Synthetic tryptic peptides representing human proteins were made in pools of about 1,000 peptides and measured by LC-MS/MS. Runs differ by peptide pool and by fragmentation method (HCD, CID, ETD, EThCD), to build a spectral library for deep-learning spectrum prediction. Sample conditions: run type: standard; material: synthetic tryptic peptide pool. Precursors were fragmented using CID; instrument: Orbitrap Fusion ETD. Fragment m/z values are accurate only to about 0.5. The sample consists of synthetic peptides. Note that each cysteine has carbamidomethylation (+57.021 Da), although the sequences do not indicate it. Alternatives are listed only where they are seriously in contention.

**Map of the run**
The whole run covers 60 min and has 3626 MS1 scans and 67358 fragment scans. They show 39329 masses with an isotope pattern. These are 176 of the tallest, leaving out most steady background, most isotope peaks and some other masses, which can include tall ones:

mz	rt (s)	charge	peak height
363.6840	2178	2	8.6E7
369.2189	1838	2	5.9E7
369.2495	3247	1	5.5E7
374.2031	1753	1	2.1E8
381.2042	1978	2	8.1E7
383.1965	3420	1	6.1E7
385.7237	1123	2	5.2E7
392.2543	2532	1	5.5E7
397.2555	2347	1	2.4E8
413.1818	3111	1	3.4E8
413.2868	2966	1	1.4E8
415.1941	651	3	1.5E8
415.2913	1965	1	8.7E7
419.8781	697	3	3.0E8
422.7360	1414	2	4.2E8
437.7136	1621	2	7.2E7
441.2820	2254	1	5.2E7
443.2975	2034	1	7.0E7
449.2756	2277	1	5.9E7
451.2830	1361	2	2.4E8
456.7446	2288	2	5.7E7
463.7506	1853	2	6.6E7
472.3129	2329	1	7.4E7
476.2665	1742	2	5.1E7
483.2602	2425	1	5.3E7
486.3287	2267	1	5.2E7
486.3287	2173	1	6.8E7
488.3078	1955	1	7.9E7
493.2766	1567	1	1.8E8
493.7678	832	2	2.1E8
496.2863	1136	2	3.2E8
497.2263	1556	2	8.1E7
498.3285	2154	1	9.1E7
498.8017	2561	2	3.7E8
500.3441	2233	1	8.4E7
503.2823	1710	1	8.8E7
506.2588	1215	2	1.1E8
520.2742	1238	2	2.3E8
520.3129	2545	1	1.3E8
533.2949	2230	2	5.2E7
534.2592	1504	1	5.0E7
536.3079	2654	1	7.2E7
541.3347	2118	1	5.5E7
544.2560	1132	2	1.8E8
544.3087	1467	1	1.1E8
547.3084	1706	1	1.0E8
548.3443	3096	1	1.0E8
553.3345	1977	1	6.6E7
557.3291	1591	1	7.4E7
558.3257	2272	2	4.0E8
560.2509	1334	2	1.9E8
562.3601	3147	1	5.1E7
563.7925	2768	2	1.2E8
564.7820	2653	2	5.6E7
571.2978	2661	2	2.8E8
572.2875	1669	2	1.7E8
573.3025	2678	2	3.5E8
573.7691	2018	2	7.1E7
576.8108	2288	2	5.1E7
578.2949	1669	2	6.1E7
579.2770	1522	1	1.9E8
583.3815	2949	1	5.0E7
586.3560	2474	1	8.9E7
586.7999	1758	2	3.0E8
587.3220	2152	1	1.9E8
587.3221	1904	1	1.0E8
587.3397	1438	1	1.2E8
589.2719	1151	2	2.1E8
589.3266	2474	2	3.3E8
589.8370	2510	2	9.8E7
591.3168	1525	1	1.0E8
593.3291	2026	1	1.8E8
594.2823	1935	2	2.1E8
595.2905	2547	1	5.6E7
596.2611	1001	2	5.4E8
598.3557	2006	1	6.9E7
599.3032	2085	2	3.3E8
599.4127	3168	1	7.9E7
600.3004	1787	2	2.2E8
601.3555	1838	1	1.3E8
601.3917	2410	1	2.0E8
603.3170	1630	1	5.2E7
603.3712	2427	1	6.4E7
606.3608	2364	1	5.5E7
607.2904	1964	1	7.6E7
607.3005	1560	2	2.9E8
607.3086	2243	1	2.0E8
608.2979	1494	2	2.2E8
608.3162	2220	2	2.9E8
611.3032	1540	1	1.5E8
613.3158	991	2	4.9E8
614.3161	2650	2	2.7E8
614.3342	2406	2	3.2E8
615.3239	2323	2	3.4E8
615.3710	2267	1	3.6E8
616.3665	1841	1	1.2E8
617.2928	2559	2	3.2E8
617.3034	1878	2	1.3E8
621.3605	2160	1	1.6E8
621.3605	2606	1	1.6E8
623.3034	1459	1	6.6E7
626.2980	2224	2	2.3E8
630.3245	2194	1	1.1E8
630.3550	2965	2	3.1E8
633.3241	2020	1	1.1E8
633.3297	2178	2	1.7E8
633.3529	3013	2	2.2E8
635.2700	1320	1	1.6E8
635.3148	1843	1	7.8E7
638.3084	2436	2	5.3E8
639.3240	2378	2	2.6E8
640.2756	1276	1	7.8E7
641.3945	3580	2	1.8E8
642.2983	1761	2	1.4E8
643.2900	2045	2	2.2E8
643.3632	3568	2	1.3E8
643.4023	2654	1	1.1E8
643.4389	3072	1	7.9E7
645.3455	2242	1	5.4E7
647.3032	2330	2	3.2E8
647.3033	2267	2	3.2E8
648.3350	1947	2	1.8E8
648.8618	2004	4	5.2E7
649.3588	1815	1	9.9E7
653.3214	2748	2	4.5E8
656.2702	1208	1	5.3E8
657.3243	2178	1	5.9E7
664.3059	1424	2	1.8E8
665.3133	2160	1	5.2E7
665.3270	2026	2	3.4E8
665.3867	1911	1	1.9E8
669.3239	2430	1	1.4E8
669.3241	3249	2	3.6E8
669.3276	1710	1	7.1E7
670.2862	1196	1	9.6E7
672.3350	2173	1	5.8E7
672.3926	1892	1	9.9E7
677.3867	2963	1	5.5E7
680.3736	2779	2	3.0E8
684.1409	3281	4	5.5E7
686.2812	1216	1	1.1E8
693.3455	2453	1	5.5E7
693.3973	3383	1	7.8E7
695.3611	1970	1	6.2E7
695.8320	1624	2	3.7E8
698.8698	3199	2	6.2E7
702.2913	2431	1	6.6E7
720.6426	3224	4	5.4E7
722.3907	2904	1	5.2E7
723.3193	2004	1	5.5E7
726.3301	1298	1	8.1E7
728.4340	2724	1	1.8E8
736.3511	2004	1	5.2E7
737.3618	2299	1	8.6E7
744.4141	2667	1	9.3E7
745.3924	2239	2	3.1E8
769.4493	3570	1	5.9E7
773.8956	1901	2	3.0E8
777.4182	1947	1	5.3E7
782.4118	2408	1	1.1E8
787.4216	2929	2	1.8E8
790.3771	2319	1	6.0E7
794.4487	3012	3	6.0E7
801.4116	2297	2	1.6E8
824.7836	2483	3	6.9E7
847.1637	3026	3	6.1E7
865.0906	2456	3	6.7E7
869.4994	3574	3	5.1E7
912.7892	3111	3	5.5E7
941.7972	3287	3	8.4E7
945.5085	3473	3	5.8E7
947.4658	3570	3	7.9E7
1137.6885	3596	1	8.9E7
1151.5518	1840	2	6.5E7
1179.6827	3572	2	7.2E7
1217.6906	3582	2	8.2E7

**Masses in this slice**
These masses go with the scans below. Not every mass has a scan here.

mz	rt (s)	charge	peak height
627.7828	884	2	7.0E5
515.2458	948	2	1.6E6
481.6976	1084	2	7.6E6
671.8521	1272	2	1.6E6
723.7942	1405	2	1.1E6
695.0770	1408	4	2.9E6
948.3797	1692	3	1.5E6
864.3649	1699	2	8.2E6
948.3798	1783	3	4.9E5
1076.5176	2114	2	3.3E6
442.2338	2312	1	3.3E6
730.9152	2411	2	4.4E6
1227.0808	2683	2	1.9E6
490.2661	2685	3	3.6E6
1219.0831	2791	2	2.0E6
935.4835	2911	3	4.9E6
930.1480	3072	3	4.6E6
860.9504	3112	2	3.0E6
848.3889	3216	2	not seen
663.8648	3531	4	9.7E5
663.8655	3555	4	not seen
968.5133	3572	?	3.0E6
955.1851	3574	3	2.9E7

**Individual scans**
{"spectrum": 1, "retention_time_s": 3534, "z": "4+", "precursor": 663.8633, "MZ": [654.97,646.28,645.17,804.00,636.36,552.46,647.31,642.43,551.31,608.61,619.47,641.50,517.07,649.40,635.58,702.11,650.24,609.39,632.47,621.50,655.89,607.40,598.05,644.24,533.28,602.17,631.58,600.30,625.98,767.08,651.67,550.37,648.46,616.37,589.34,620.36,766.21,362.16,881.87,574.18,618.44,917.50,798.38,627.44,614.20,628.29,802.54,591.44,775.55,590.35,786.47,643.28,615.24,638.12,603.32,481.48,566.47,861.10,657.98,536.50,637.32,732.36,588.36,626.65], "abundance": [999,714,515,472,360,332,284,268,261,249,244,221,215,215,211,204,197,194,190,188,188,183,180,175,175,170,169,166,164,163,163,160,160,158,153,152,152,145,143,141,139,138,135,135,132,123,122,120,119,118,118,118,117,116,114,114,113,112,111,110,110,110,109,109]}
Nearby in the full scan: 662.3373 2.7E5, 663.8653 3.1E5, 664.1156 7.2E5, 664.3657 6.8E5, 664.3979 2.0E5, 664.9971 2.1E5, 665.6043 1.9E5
Peak annotations: y6+ at 732.36; b7+ at 798.38; b8++ +Y at 481.48; b13++ at 702.11; b15++ +FG at 804.00; b17++ +LN at 917.50; b10++ or y10++ at 552.46; y14++ or b14++ at 775.55
Candidate: LHHLALIYAALVSFGLNSEELDVK
Certainty: high

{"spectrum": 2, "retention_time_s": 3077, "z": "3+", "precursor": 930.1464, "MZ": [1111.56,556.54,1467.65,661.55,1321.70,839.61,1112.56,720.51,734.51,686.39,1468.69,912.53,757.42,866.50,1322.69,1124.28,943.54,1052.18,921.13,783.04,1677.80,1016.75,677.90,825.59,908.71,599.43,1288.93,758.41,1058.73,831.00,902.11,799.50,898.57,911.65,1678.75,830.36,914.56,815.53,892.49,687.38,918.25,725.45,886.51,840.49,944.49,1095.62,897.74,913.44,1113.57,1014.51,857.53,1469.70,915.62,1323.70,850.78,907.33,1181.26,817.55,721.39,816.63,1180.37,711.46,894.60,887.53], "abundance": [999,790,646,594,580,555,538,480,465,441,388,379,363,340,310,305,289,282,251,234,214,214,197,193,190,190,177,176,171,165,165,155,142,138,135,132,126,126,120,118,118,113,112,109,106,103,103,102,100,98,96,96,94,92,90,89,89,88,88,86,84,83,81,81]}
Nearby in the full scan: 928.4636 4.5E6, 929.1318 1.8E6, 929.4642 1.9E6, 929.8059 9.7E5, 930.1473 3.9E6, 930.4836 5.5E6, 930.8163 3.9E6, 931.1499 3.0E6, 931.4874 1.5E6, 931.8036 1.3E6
Peak annotations: y5+ at 599.43; y6+ +S at 686.39; y7+ +A at 757.42; y8+ +W at 943.54; y9+ +A at 1014.51; y10+ +P at 1111.56; y10++ at 556.54; y12+ +PL at 1321.70; y12++ at 661.55; y16++ at 850.78; y19++ +CQQ at 1058.73; y20++ +M at 1124.28; y23++ +DTL at 1288.93; b12++ at 677.90; b13+ +L at 1467.65; b13++ at 734.51; b14++ +P at 783.04; b15+ +L at 1677.80; b15++ at 839.61; b18++ +PAW at 1016.75; b19++ +A at 1052.18; b20++ +S at 1095.62; b13-H2O++ at 725.45; b15-H2O++ at 830.36; y17++ or b17-H2O++ at 914.56; y6+ iso1 at 687.38; y7+ iso1 at 758.41; y8+ iso1 at 944.49; y10+ iso1 at 1112.56; y12+ iso1 at 1322.69; b13+ iso1 at 1468.69; b15+ iso1 at 1678.75
Candidate: VLDTLMCQQAHGLPLPAWASPDVLR
Certainty: high

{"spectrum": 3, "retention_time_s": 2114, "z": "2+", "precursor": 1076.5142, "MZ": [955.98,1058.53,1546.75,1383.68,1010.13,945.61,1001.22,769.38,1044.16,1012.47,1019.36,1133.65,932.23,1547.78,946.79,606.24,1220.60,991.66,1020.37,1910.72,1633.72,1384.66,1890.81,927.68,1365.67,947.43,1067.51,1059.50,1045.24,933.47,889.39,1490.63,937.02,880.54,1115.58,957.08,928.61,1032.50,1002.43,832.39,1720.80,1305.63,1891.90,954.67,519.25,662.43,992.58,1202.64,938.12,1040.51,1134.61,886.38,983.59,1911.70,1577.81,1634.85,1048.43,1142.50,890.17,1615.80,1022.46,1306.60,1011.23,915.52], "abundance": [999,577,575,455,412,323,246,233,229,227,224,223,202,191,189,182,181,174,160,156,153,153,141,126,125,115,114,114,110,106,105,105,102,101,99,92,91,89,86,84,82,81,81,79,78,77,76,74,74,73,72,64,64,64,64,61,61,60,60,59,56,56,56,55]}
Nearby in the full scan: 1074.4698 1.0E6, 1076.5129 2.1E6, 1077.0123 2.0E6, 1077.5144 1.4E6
Peak annotations: y5+ at 519.25; y6+ +S at 606.24; y7+ +Y at 769.38; y8+ +Y at 932.23; y9+ +S at 1019.36; y14+ at 1490.63; y15+ +S at 1577.81; y18+ +PVH at 1910.72; y18++ at 955.98; b6+ at 662.43; b11+ at 1133.65; b12+ +S at 1220.60; b13+ +Y at 1383.68; b14+ +Y at 1546.75; b15+ +S at 1633.72; b16+ +S at 1720.80; b17++ +G at 889.39; b18+ +L at 1890.81; b19++ +Q at 1010.13; b9-H2O+ at 915.52; b11-H2O+ at 1115.58; b12-H2O+ at 1202.64; b13-H2O+ at 1365.67; b15-H2O+ at 1615.80; precursor-H2O++ at 1067.51; b11+ iso1 at 1134.61; b13+ iso1 at 1384.66; b14+ iso1 at 1547.78; b15+ iso1 at 1634.85; b18+ iso1 at 1891.90; y18+ iso1 at 1911.70
Candidate: LQPVHSPSSSLSYYSSGLQD
Certainty: high

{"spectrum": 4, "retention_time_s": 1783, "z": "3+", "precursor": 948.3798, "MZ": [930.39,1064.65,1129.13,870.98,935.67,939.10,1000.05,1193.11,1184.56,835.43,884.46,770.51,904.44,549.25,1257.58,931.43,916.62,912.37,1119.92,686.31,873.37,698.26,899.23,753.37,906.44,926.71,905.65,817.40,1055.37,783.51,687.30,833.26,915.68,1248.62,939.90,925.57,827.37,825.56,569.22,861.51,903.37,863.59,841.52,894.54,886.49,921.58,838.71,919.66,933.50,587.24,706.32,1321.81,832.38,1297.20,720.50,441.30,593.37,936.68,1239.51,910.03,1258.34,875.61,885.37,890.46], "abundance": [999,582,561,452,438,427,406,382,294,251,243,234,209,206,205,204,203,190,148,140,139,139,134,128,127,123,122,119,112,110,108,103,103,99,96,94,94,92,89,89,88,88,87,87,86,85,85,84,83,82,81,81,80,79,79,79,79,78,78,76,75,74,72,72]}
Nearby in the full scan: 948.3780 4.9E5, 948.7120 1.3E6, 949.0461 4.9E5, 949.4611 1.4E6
Peak annotations: y9+ at 1055.37; y12++ +DLQ at 706.32; y14++ +EE at 835.43; y15++ +A at 870.98; y16++ +E at 935.67; y17++ +E at 1000.05; y18++ +E at 1064.65; y19++ +E at 1129.13; y20++ +Q at 1193.11; y21++ +E at 1257.58; b5+ at 587.24; b4-H2O+ at 441.30; b5-H2O+ at 569.22; b6-H2O+ at 698.26
Candidate: AEEEQEEEEAEEDLQCAHPCDAPK
Certainty: high

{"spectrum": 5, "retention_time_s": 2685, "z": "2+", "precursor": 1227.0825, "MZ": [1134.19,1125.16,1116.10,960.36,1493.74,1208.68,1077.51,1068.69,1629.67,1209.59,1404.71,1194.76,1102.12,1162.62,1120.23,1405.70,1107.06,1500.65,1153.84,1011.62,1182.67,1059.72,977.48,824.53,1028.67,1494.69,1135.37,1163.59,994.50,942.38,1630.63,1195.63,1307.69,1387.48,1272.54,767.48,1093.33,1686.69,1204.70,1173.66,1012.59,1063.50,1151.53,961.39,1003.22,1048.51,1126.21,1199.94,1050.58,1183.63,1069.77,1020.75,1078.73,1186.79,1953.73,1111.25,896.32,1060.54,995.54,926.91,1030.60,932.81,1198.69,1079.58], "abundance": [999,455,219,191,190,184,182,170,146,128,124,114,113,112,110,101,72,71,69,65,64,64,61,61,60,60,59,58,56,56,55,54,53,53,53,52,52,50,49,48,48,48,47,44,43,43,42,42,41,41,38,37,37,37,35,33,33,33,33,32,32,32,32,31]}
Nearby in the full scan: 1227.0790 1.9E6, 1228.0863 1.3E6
Peak annotations: y8+ at 767.48; y9+ +G at 824.53; y15+ at 1493.74; y23++ at 1198.69; b9+ at 960.36; b12+ +PSQ at 1272.54; b13+ +D at 1387.48; b14+ +I at 1500.65; b15+ +E at 1629.67; b16+ +G at 1686.69; b19+ +PGL at 1953.73; b21++ +SI at 1077.51; b22++ +L at 1134.19; y11-H2O+ at 1048.51; b9-H2O+ at 942.38; b21-H2O++ at 1068.69; b22-H2O++ at 1125.16; b9+ iso1 at 961.39; y15+ iso1 at 1494.69; b15+ iso1 at 1630.63
Candidate: GHM(ox)DLSSSEPSQDIEGPGLSILPA
Certainty: high

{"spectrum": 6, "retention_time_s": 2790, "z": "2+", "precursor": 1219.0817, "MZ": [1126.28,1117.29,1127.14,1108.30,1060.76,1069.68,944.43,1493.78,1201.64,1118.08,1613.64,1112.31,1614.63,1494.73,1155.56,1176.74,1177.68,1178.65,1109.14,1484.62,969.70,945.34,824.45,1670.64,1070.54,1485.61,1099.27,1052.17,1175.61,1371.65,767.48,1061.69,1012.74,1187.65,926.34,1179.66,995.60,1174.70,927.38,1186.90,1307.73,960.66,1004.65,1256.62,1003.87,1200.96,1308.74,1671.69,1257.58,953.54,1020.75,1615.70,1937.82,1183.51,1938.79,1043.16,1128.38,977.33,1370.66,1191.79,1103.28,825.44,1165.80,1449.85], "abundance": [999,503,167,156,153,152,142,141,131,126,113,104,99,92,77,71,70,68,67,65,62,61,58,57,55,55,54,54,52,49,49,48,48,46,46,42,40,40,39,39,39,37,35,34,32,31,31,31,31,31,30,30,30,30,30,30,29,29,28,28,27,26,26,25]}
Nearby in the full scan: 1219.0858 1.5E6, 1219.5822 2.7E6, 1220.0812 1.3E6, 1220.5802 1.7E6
Compared with scan 5, the neutral mass is about 16.00 Da lighter. The peaks in common include that scan's y8+, y9+ and y15+. Shifted by that mass: scan 5's b9+ to 944.43, b12+ to 1256.62, b13+ to 1371.65, b14+ to 1484.62, b15+ to 1613.64.
Peak annotations: y8+ at 767.48; y9+ +G at 824.45; y10+ +E at 953.54; y15+ at 1493.78; b9+ at 944.43; b12+ +PSQ at 1256.62; b13+ +D at 1371.65; b14+ +I at 1484.62; b15+ +E at 1613.64; b16+ +G at 1670.64; b19+ +PGL at 1937.82; b21++ +SI at 1069.68; b22++ +L at 1126.28; b9-H2O+ at 926.34; b22-H2O++ at 1117.29; y9+ iso1 at 825.44; b9+ iso1 at 945.34; b12+ iso1 at 1257.58; b14+ iso1 at 1485.61; y15+ iso1 at 1494.73; b15+ iso1 at 1614.63; b16+ iso1 at 1671.69; b19+ iso1 at 1938.79
Candidate: GHMDLSSSEPSQDIEGPGLSILPA
Certainty: high

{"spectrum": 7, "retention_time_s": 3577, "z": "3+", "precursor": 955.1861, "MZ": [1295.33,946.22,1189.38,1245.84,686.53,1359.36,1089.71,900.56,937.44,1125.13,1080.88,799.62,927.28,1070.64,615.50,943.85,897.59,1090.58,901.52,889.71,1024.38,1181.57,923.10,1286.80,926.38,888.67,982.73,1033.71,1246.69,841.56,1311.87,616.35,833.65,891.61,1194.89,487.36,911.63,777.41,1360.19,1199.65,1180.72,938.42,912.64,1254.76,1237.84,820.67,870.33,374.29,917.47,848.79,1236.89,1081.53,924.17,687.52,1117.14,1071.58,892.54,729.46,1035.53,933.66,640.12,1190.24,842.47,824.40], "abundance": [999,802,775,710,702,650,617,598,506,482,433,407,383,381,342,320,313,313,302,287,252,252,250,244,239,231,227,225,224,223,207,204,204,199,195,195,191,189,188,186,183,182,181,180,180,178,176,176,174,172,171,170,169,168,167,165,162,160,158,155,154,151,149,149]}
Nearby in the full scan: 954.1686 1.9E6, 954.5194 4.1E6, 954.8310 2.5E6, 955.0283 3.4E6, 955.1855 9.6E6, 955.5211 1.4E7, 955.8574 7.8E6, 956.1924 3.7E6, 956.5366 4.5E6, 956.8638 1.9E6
Peak annotations: y3+ +VQK at 374.29; y4+ +L at 487.36; y5+ +Q at 615.50; y6+ +A at 686.53; y7+ +L at 799.62; y8+ +T at 900.56; y10+ +GL at 1070.64; y11+ +E at 1199.65; y18++ at 1035.53; b11++ at 640.12; b15++ at 897.59; b16++ +G at 926.38; b17++ +L at 982.73; b19++ +TL at 1089.71; b20++ +A at 1125.13; b21++ +Q at 1189.38; b22++ +L at 1245.84; b23++ +V at 1295.33; b24++ +Q at 1359.36; b15-H2O++ at 888.67; b19-H2O++ at 1080.88; b22-H2O++ at 1236.89; y6+ iso1 at 687.52; y8+ iso1 at 901.52; y10+ iso1 at 1071.58
Candidate: QRDPLALIEELEQEEGLTLAQLVQK
Certainty: high

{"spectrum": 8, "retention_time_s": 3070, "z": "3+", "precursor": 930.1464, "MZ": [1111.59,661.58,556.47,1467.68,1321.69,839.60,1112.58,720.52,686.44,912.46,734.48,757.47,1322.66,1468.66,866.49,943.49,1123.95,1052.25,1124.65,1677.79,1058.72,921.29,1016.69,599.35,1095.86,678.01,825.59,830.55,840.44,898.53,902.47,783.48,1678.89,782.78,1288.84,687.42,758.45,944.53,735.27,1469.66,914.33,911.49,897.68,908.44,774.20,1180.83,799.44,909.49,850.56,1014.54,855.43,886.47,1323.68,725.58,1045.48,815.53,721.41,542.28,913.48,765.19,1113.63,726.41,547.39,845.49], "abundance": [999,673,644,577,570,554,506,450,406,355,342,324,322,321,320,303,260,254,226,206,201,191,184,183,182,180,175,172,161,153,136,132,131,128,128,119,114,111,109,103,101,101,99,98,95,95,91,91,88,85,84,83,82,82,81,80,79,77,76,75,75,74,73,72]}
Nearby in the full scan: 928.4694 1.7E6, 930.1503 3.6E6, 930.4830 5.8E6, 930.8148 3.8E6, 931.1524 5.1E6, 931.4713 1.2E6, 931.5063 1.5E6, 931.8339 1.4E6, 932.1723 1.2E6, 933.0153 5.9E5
The same precursor as scan 2 and at about the same time. Shared peaks include that scan's y10+, y10++, y12+, y12++, y16++, y19++, y20++ and y23++.
Peak annotations: y5+ at 599.35; y6+ +S at 686.44; y7+ +A at 757.47; y8+ +W at 943.49; y9+ +A at 1014.54; y10+ +P at 1111.59; y10++ at 556.47; y12+ +PL at 1321.69; y12++ at 661.58; y16++ at 850.56; y19++ +CQQ at 1058.72; y20++ +M at 1123.95; y21++ +L at 1180.83; y23++ +DT at 1288.84; b5+ at 542.28; b12++ at 678.01; b13+ +L at 1467.68; b13++ at 734.48; b14++ +P at 782.78; b15+ +L at 1677.79; b15++ at 839.60; b18++ +PAW at 1016.69; b19++ +A at 1052.25; b20++ +S at 1095.86; y10-H2O++ at 547.39; b13-H2O++ at 725.58; b15-H2O++ at 830.55; y17++ or b17-H2O++ at 914.33; y6+ iso1 at 687.42; y7+ iso1 at 758.45; y8+ iso1 at 944.53; y10+ iso1 at 1112.58; y12+ iso1 at 1322.66; b13+ iso1 at 1468.66; b15+ iso1 at 1678.89
Candidate: VLDTLMCQQAHGLPLPAWASPDVLR
Certainty: high

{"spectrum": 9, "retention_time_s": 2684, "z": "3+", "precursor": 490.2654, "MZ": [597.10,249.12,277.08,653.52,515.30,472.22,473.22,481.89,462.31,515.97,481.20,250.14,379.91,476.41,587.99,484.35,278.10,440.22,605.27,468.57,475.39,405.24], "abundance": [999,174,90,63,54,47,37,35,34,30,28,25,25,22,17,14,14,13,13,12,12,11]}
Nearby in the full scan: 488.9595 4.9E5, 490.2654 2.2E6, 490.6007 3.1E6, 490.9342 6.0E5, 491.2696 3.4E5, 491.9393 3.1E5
Peak annotations: y6++ at 379.91; y9++ +GVD at 515.30; y10++ +Y at 597.10; b2+ +YL at 277.08; y4-NH3+ at 481.20; a2+ at 249.12
Candidate: YLYGVDFLTLHK
Certainty: fairly high

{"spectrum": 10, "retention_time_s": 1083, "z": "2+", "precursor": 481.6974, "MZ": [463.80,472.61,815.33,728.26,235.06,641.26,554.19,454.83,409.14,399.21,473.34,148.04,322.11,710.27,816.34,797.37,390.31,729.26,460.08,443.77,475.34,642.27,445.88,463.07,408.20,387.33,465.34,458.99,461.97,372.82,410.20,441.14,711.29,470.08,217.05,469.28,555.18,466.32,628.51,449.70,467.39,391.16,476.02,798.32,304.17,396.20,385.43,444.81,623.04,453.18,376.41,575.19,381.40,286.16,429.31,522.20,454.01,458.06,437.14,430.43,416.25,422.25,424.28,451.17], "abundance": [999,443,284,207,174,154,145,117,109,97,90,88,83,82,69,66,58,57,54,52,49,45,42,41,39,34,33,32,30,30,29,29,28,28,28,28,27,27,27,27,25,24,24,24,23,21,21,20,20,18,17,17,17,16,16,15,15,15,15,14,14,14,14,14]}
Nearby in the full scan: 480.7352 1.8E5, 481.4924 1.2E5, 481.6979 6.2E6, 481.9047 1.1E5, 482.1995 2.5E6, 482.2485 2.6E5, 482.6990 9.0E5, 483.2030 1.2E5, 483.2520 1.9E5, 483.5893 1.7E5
Peak annotations: y1+ +E at 148.04; y2+ +S at 235.06; y3+ +S at 322.11; y4+ +S at 409.14; b4+ at 441.14; b5+ +L at 554.19; b6+ +S at 641.26; b7+ +S at 728.26; b8+ +S at 815.33; y2-H2O+ at 217.05; y3-H2O+ at 304.17; b7-H2O+ at 710.27; b8-H2O+ at 797.37; precursor-H2O++ at 472.61; y4+ iso1 at 410.20; b5+ iso1 at 555.18; b6+ iso1 at 642.27; b7-H2O+ iso1 at 711.29; b7+ iso1 at 729.26; b8-H2O+ iso1 at 798.32; b8+ iso1 at 816.34
Candidate: GHMDLSSSE
Certainty: high

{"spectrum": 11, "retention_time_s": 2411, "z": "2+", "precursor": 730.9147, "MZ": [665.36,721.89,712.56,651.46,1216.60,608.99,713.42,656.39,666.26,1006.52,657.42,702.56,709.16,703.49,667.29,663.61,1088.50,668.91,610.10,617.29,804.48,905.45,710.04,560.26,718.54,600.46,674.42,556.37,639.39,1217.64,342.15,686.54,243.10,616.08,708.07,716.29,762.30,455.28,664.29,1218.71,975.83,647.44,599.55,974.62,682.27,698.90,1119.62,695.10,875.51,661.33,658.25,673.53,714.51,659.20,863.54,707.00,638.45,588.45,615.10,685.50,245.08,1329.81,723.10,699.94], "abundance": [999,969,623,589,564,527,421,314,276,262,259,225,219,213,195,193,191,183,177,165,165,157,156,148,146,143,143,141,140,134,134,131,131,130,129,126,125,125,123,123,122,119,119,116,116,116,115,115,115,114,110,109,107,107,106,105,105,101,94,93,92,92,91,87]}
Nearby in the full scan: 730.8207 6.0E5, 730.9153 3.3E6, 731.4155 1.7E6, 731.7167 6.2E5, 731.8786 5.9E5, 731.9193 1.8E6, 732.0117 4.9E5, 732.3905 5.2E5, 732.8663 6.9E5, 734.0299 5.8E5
Peak annotations: y2+ +LL at 245.08; y5+ +SQK at 588.45; y7+ +TD at 804.48; y8+ +T at 905.45; y9+ +T at 1006.52; y10+ +L at 1119.62; y10++ at 560.26; y11+ +V at 1218.71; y12++ +E at 674.42; b2+ +IE at 243.10; b3+ +V at 342.15; b4+ +L at 455.28; b5+ +T at 556.37; b10+ at 1088.50; b11+ +K at 1216.60; b11++ at 608.99; b6-H2O+ at 639.39; b12++ or y12-H2O++ at 665.36; precursor-H2O++ at 721.89; b11+ iso1 at 1217.64
Candidate: IEVLTTTDSQKLL
Certainty: high

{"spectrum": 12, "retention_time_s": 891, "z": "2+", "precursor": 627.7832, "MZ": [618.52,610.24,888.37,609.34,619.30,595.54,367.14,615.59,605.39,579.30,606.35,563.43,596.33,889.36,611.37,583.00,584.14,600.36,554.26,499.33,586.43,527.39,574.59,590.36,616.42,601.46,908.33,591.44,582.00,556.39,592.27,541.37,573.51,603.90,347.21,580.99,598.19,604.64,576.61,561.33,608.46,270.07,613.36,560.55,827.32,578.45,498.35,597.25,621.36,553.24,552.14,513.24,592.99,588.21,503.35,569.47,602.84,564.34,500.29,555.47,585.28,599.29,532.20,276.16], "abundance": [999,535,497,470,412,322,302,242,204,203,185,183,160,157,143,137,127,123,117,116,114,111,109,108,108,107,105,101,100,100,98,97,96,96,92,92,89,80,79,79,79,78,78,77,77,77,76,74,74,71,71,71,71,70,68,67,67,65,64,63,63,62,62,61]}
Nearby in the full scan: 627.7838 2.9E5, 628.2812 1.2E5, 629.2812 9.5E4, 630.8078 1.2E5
Peak annotations: nothing assigned
Candidate: no peptide assigned

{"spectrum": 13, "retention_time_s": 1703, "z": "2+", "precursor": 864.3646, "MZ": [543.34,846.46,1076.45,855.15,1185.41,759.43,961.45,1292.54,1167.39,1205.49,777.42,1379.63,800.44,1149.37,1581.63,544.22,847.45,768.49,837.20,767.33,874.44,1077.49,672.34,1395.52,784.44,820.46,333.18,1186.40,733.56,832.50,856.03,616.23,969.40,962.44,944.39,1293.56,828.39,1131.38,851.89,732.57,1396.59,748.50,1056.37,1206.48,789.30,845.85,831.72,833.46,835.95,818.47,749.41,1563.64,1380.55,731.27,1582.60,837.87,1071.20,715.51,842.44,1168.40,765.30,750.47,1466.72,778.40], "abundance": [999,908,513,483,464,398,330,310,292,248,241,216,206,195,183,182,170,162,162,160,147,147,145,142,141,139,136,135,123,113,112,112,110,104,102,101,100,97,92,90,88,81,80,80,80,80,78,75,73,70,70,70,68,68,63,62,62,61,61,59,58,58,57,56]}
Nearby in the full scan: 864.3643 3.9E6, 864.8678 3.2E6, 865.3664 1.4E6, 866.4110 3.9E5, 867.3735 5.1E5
Peak annotations: y2+ +WK at 333.18; y4+ +PL at 543.34; y5+ +E at 672.34; y6+ +S at 759.43; y7+ +D at 874.44; y8+ +S at 961.45; y9+ +D at 1076.45; y10+ +E at 1205.49; y11+ +S at 1292.54; y12+ +S at 1379.63; y13+ +S at 1466.72; y14++ +S at 777.42; b8+ at 767.33; b10+ +SD at 969.40; b11+ +S at 1056.37; b12+ +E at 1185.41; b14+ +PL at 1395.52; b15+ +W at 1581.63; y8-NH3+ at 944.39; y14-H2O++ at 768.49; b12-H2O+ at 1167.39; b15-H2O+ at 1563.64; precursor-H2O++ at 855.15; y4+ iso1 at 544.22; y8+ iso1 at 962.44; y9+ iso1 at 1077.49; b12+ iso1 at 1186.40; y10+ iso1 at 1206.48; y11+ iso1 at 1293.56; y12+ iso1 at 1380.55; b14+ iso1 at 1396.59; b15+ iso1 at 1582.60
Candidate: SSSSSSEDSDSEPLWK
Certainty: high

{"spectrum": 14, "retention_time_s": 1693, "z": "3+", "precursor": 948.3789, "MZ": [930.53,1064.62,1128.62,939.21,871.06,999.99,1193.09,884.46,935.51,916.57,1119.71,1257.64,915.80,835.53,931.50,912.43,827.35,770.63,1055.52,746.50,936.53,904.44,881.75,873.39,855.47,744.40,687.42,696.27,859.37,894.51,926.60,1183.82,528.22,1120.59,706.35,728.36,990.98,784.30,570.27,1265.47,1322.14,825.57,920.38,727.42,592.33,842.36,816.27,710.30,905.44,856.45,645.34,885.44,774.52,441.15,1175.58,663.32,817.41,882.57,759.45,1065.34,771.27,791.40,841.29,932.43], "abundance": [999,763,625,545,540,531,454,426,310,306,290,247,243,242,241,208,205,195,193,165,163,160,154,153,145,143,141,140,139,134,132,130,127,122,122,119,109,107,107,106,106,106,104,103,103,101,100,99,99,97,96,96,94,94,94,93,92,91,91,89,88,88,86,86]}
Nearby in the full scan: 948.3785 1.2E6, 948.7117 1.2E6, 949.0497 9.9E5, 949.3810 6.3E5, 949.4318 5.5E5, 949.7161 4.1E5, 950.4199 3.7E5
The same precursor as scan 4. Shared peaks include that scan's y12++, y14++, y15++, y16++, y17++, y18++, y20++ and y21++.
Peak annotations: y6+ at 687.42; y9+ +CAH at 1055.52; y10++ +Q at 592.33; y12++ +DL at 706.35; y14++ +EE at 835.53; y15++ +A at 871.06; y16++ +E at 935.51; y17++ +E at 999.99; y18++ +E at 1064.62; y19++ +E at 1128.62; y20++ +Q at 1193.09; y21++ +E at 1257.64; y22++ +E at 1322.14; b13++ at 774.52; b4-H2O+ at 441.15; b5-NH3+ at 570.27; b7-H2O+ at 827.35
Candidate: AEEEQEEEEAEEDLQCAHPCDAPK
Certainty: high

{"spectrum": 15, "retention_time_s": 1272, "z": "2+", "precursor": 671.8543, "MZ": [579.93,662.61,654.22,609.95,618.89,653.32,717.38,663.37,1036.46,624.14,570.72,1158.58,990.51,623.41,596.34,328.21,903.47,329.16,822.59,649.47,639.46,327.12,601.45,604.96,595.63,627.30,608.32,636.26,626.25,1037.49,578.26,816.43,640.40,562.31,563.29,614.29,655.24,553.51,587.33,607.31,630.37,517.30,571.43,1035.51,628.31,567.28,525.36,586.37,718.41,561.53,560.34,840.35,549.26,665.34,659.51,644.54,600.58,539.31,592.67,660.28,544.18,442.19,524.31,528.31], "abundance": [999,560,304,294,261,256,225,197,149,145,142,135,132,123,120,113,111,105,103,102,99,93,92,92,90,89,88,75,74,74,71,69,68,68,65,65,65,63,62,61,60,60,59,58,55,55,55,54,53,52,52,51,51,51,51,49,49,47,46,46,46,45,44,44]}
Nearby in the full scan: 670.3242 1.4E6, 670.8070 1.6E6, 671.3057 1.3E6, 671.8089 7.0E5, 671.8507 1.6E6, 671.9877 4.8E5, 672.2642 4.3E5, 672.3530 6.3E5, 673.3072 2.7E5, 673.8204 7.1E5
Peak annotations: y5+ at 517.30; y6+ +L at 630.37; y7+ +S at 717.38; y8+ +V at 816.43; y9+ +S at 903.47; y10+ +S at 990.51; y12+ +PA at 1158.58; y12++ at 579.93; y13++ +S at 623.41; b7+ at 626.25; b7-H2O+ at 608.32; precursor-H2O++ at 662.61; y7+ iso1 at 718.41
Candidate: PSPASSVSLNQGAK
Certainty: high

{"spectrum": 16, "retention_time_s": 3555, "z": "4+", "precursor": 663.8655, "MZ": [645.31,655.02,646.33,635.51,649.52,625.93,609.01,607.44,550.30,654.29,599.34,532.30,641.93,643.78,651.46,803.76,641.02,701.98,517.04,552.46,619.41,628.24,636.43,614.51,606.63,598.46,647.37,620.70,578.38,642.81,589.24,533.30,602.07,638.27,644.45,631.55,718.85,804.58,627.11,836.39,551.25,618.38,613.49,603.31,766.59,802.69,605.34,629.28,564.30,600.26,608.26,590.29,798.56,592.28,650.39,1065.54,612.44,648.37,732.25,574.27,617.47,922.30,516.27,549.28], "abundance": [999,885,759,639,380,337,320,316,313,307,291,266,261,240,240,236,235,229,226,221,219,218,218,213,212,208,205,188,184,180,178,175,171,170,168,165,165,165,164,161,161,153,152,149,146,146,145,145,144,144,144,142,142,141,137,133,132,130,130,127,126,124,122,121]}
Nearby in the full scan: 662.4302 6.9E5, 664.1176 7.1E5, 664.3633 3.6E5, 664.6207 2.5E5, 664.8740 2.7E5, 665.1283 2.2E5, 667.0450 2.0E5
The same precursor as scan 1 and at about the same time. Shared peaks include scan 1's b7+, b13++ and y6+.
Peak annotations: y6+ at 732.25; y11++ at 625.93; y13++ +VS at 718.85; b7+ at 798.56; b9++ +YA at 517.04; b11++ +AL at 609.01; b13++ +VS at 701.98; b12-H2O++ at 649.52; b10++ or y10++ at 552.46
Candidate: LHHLALIYAALVSFGLNSEELDVK
Certainty: high

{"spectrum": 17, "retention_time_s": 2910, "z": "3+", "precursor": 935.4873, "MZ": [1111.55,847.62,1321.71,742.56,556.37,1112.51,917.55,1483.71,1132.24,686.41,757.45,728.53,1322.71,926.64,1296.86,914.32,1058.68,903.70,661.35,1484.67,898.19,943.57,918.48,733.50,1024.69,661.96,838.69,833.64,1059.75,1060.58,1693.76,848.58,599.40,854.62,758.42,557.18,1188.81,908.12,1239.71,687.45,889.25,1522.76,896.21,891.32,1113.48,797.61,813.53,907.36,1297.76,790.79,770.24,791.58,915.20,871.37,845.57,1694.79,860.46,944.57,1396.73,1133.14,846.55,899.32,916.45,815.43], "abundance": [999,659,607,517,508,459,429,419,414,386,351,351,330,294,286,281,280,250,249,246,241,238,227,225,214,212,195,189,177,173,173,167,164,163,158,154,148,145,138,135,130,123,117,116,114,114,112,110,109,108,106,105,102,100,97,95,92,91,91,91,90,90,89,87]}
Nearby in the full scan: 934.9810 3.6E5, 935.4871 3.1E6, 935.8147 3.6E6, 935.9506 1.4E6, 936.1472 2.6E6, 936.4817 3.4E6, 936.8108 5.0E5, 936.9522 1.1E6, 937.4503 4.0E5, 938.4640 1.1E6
Compared with scan 2, this peptide measures about 16.02 Da heavier. Recurring here: that scan's y5+, y6+, y7+, y8+, y10+, y10++, y12+ and y19++. Moved by the same mass, divided by the ion's charge: scan 2's b13+ to 1483.71, b13++ to 742.56, b14++ to 790.79, b15+ to 1693.76, b15++ to 847.62.
Peak annotations: y5+ at 599.40; y6+ +S at 686.41; y7+ +A at 757.45; y8+ +W at 943.57; y10+ +PA at 1111.55; y10++ at 556.37; y12+ +PL at 1321.71; y15++ +HGL at 815.43; y19++ at 1058.68; y20++ +M(ox) at 1132.24; y21++ +L at 1188.81; y23++ +DT at 1296.86; b13+ at 1483.71; b13++ at 742.56; b14++ +P at 790.79; b15+ +L at 1693.76; b15++ at 847.62; b16++ +P at 896.21; b18++ +AW at 1024.69; b13-H2O++ at 733.50; y12++ or a6+ at 661.35; y6+ iso1 at 687.45; y7+ iso1 at 758.42; y8+ iso1 at 944.57; y10+ iso1 at 1112.51; y12+ iso1 at 1322.71; b13+ iso1 at 1484.67; b15+ iso1 at 1694.79
Candidate: VLDTLM(ox)CQQAHGLPLPAWASPDVLR
Certainty: fairly high

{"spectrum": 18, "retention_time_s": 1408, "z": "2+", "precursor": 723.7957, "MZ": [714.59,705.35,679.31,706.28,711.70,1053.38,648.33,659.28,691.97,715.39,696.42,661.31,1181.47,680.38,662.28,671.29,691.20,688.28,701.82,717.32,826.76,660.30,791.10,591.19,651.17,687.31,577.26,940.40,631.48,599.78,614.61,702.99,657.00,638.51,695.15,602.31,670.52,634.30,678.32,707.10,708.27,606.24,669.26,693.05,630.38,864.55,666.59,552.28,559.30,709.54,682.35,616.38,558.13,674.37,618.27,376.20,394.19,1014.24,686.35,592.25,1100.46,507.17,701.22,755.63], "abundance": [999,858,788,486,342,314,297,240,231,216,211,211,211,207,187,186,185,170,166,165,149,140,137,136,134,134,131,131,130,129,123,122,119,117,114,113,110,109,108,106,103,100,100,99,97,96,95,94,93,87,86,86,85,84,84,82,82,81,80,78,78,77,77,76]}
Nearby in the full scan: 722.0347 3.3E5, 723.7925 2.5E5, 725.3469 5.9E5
Peak annotations: y3+ +QCS at 394.19; y9+ at 1100.46; b9+ at 1053.38; b10+ +Q at 1181.47; y8+ or b8+ at 940.40; precursor-H2O++ at 714.59
Candidate: CGECGKTFIQCS
Certainty: high

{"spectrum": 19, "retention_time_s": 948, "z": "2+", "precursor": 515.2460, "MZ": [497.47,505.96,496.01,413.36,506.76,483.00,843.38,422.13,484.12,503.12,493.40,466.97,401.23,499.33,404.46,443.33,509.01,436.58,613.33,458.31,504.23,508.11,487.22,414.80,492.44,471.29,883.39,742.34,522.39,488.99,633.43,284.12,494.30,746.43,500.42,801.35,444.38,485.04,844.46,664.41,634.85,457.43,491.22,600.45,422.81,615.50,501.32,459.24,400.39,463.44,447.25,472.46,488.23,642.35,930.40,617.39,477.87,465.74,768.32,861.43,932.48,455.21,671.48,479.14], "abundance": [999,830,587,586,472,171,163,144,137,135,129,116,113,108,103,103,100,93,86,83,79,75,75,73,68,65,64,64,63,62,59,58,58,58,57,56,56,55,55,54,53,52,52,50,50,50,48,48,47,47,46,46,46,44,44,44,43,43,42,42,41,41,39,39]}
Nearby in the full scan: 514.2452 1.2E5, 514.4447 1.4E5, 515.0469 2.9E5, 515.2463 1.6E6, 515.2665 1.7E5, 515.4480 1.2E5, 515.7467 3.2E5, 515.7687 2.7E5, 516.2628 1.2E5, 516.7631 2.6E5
Peak annotations: y2+ +HQ at 284.12; y5+ +ESL at 613.33; y6+ +E at 742.34; y7+ +T at 843.38; y7++ at 422.13; y8+ +S at 930.40; b7+ at 746.43; b8+ +H at 883.39; y7-H2O++ at 413.36; precursor-H2O++ at 505.96; y7+ iso1 at 844.46
Candidate: VSTEESLHQ
Certainty: high

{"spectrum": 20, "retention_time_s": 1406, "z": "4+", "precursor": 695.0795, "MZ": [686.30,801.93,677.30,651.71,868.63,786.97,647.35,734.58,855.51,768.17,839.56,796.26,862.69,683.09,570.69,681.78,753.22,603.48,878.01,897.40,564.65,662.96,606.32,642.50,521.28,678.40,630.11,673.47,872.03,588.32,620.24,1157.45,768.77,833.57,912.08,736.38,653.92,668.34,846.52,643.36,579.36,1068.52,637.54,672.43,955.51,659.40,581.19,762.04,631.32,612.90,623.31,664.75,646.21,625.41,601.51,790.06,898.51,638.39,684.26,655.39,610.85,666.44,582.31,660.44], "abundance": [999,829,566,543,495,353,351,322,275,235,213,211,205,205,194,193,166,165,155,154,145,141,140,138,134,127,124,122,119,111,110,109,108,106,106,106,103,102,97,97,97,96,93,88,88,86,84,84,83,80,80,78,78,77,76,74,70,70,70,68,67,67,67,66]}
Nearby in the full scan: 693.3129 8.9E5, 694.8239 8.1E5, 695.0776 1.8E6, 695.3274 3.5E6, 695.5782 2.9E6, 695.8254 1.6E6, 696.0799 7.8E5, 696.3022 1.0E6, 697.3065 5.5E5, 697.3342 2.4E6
Peak annotations: y4+ at 521.28; y6+ +CD at 796.26; y7+ +T at 897.40; y9+ +PY at 1157.45; y9++ at 579.36; y12++ +GEK at 736.38; y13++ +T at 786.97; y14++ +H at 855.51; y15++ +I at 912.08; y16+++ +I at 646.21; y18+++ +HQ at 734.58; y22+++ at 868.63; b9+ at 955.51; b10+ +I at 1068.52; b11++ +H at 603.48; b12++ +T at 653.92; y20+++ or b15-H2O++ at 801.93; y21+++ or b22+++ at 839.56; y7+ iso1 at 898.51
Candidate: SSSLTTHQIIHTGEKPYTCDVCDK
Certainty: high

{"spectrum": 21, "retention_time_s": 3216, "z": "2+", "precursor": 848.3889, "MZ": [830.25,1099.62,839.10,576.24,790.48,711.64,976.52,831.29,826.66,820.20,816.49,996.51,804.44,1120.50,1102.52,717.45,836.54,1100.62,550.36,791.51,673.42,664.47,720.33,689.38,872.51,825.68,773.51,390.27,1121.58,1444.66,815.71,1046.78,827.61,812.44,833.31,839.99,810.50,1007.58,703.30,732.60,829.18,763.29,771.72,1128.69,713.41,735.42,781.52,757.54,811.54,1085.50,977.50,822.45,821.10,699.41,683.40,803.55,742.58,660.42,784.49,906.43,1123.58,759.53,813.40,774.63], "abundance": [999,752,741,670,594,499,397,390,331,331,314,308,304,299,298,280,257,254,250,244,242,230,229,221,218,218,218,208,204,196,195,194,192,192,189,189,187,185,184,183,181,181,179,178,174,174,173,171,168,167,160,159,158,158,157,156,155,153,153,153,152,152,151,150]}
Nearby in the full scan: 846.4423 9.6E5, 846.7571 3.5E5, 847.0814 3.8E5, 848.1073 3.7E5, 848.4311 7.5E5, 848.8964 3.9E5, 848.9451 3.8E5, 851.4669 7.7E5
Peak annotations: y4+ at 390.27; y5+ +W at 576.24; y6+ +I at 689.38; y7+ +T at 790.48; y8+ +W at 976.52; y9+ +F at 1123.58; b6+ at 720.33; b7+ +W at 906.43; b9+ +TI at 1120.50; b6-NH3+ at 703.30; b9-H2O+ at 1102.52; precursor-H2O++ at 839.10; y7+ iso1 at 791.51; y8+ iso1 at 977.50; b9+ iso1 at 1121.58
Candidate: DVDENFWTIWSGAR
Certainty: high

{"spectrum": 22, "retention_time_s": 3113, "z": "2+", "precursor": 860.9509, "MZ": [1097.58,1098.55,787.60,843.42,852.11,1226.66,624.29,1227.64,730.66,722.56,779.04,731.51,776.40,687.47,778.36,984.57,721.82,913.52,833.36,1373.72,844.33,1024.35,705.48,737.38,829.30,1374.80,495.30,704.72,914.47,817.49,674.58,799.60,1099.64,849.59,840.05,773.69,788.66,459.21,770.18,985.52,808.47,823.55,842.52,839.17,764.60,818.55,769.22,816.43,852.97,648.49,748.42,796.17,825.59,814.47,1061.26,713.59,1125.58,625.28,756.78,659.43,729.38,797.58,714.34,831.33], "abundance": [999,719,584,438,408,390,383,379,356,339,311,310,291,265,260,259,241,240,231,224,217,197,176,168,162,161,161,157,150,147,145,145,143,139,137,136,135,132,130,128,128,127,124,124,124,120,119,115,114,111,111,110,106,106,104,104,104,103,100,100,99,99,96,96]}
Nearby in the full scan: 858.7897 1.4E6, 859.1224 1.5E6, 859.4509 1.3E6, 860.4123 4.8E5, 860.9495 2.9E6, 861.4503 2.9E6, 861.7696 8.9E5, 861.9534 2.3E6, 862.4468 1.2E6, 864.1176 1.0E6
Peak annotations: y4+ at 495.30; y5+ +E at 624.29; y6+ +I at 737.38; y7+ +A at 808.47; b7+ at 814.47; b8+ +V at 913.52; b9+ +A at 984.57; b10+ +I at 1097.58; b11+ +E at 1226.66; b12+ +F at 1373.72; b14++ +SL at 787.60; precursor-H2O++ at 852.11; y5+ iso1 at 625.28; b8+ iso1 at 914.47; b9+ iso1 at 985.52; b10+ iso1 at 1098.55; b11+ iso1 at 1227.64; b12+ iso1 at 1374.80
Candidate: GPLQFRDVAIEFSLE
Certainty: high

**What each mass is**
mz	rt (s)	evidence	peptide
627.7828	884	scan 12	no label
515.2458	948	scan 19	VSTEESLHQ
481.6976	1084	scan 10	GHMDLSSSE
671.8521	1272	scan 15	PSPASSVSLNQGAK
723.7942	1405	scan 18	CGECGKTFIQCS
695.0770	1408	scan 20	SSSLTTHQIIHTGEKPYTCDVCDK
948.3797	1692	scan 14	AEEEQEEEEAEEDLQCAHPCDAPK
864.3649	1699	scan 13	SSSSSSEDSDSEPLWK
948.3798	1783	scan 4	AEEEQEEEEAEEDLQCAHPCDAPK
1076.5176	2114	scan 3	LQPVHSPSSSLSYYSSGLQD
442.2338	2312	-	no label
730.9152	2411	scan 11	IEVLTTTDSQKLL
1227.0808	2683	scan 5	GHM(ox)DLSSSEPSQDIEGPGLSILPA
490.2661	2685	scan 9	YLYGVDFLTLHK
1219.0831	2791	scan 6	GHMDLSSSEPSQDIEGPGLSILPA
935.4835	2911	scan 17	VLDTLM(ox)CQQAHGLPLPAWASPDVLR
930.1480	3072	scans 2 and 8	VLDTLMCQQAHGLPLPAWASPDVLR
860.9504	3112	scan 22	GPLQFRDVAIEFSLE
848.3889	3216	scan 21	DVDENFWTIWSGAR
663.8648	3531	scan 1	LHHLALIYAALVSFGLNSEELDVK
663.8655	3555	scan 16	LHHLALIYAALVSFGLNSEELDVK
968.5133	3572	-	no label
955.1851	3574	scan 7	QRDPLALIEELEQEEGLTLAQLVQK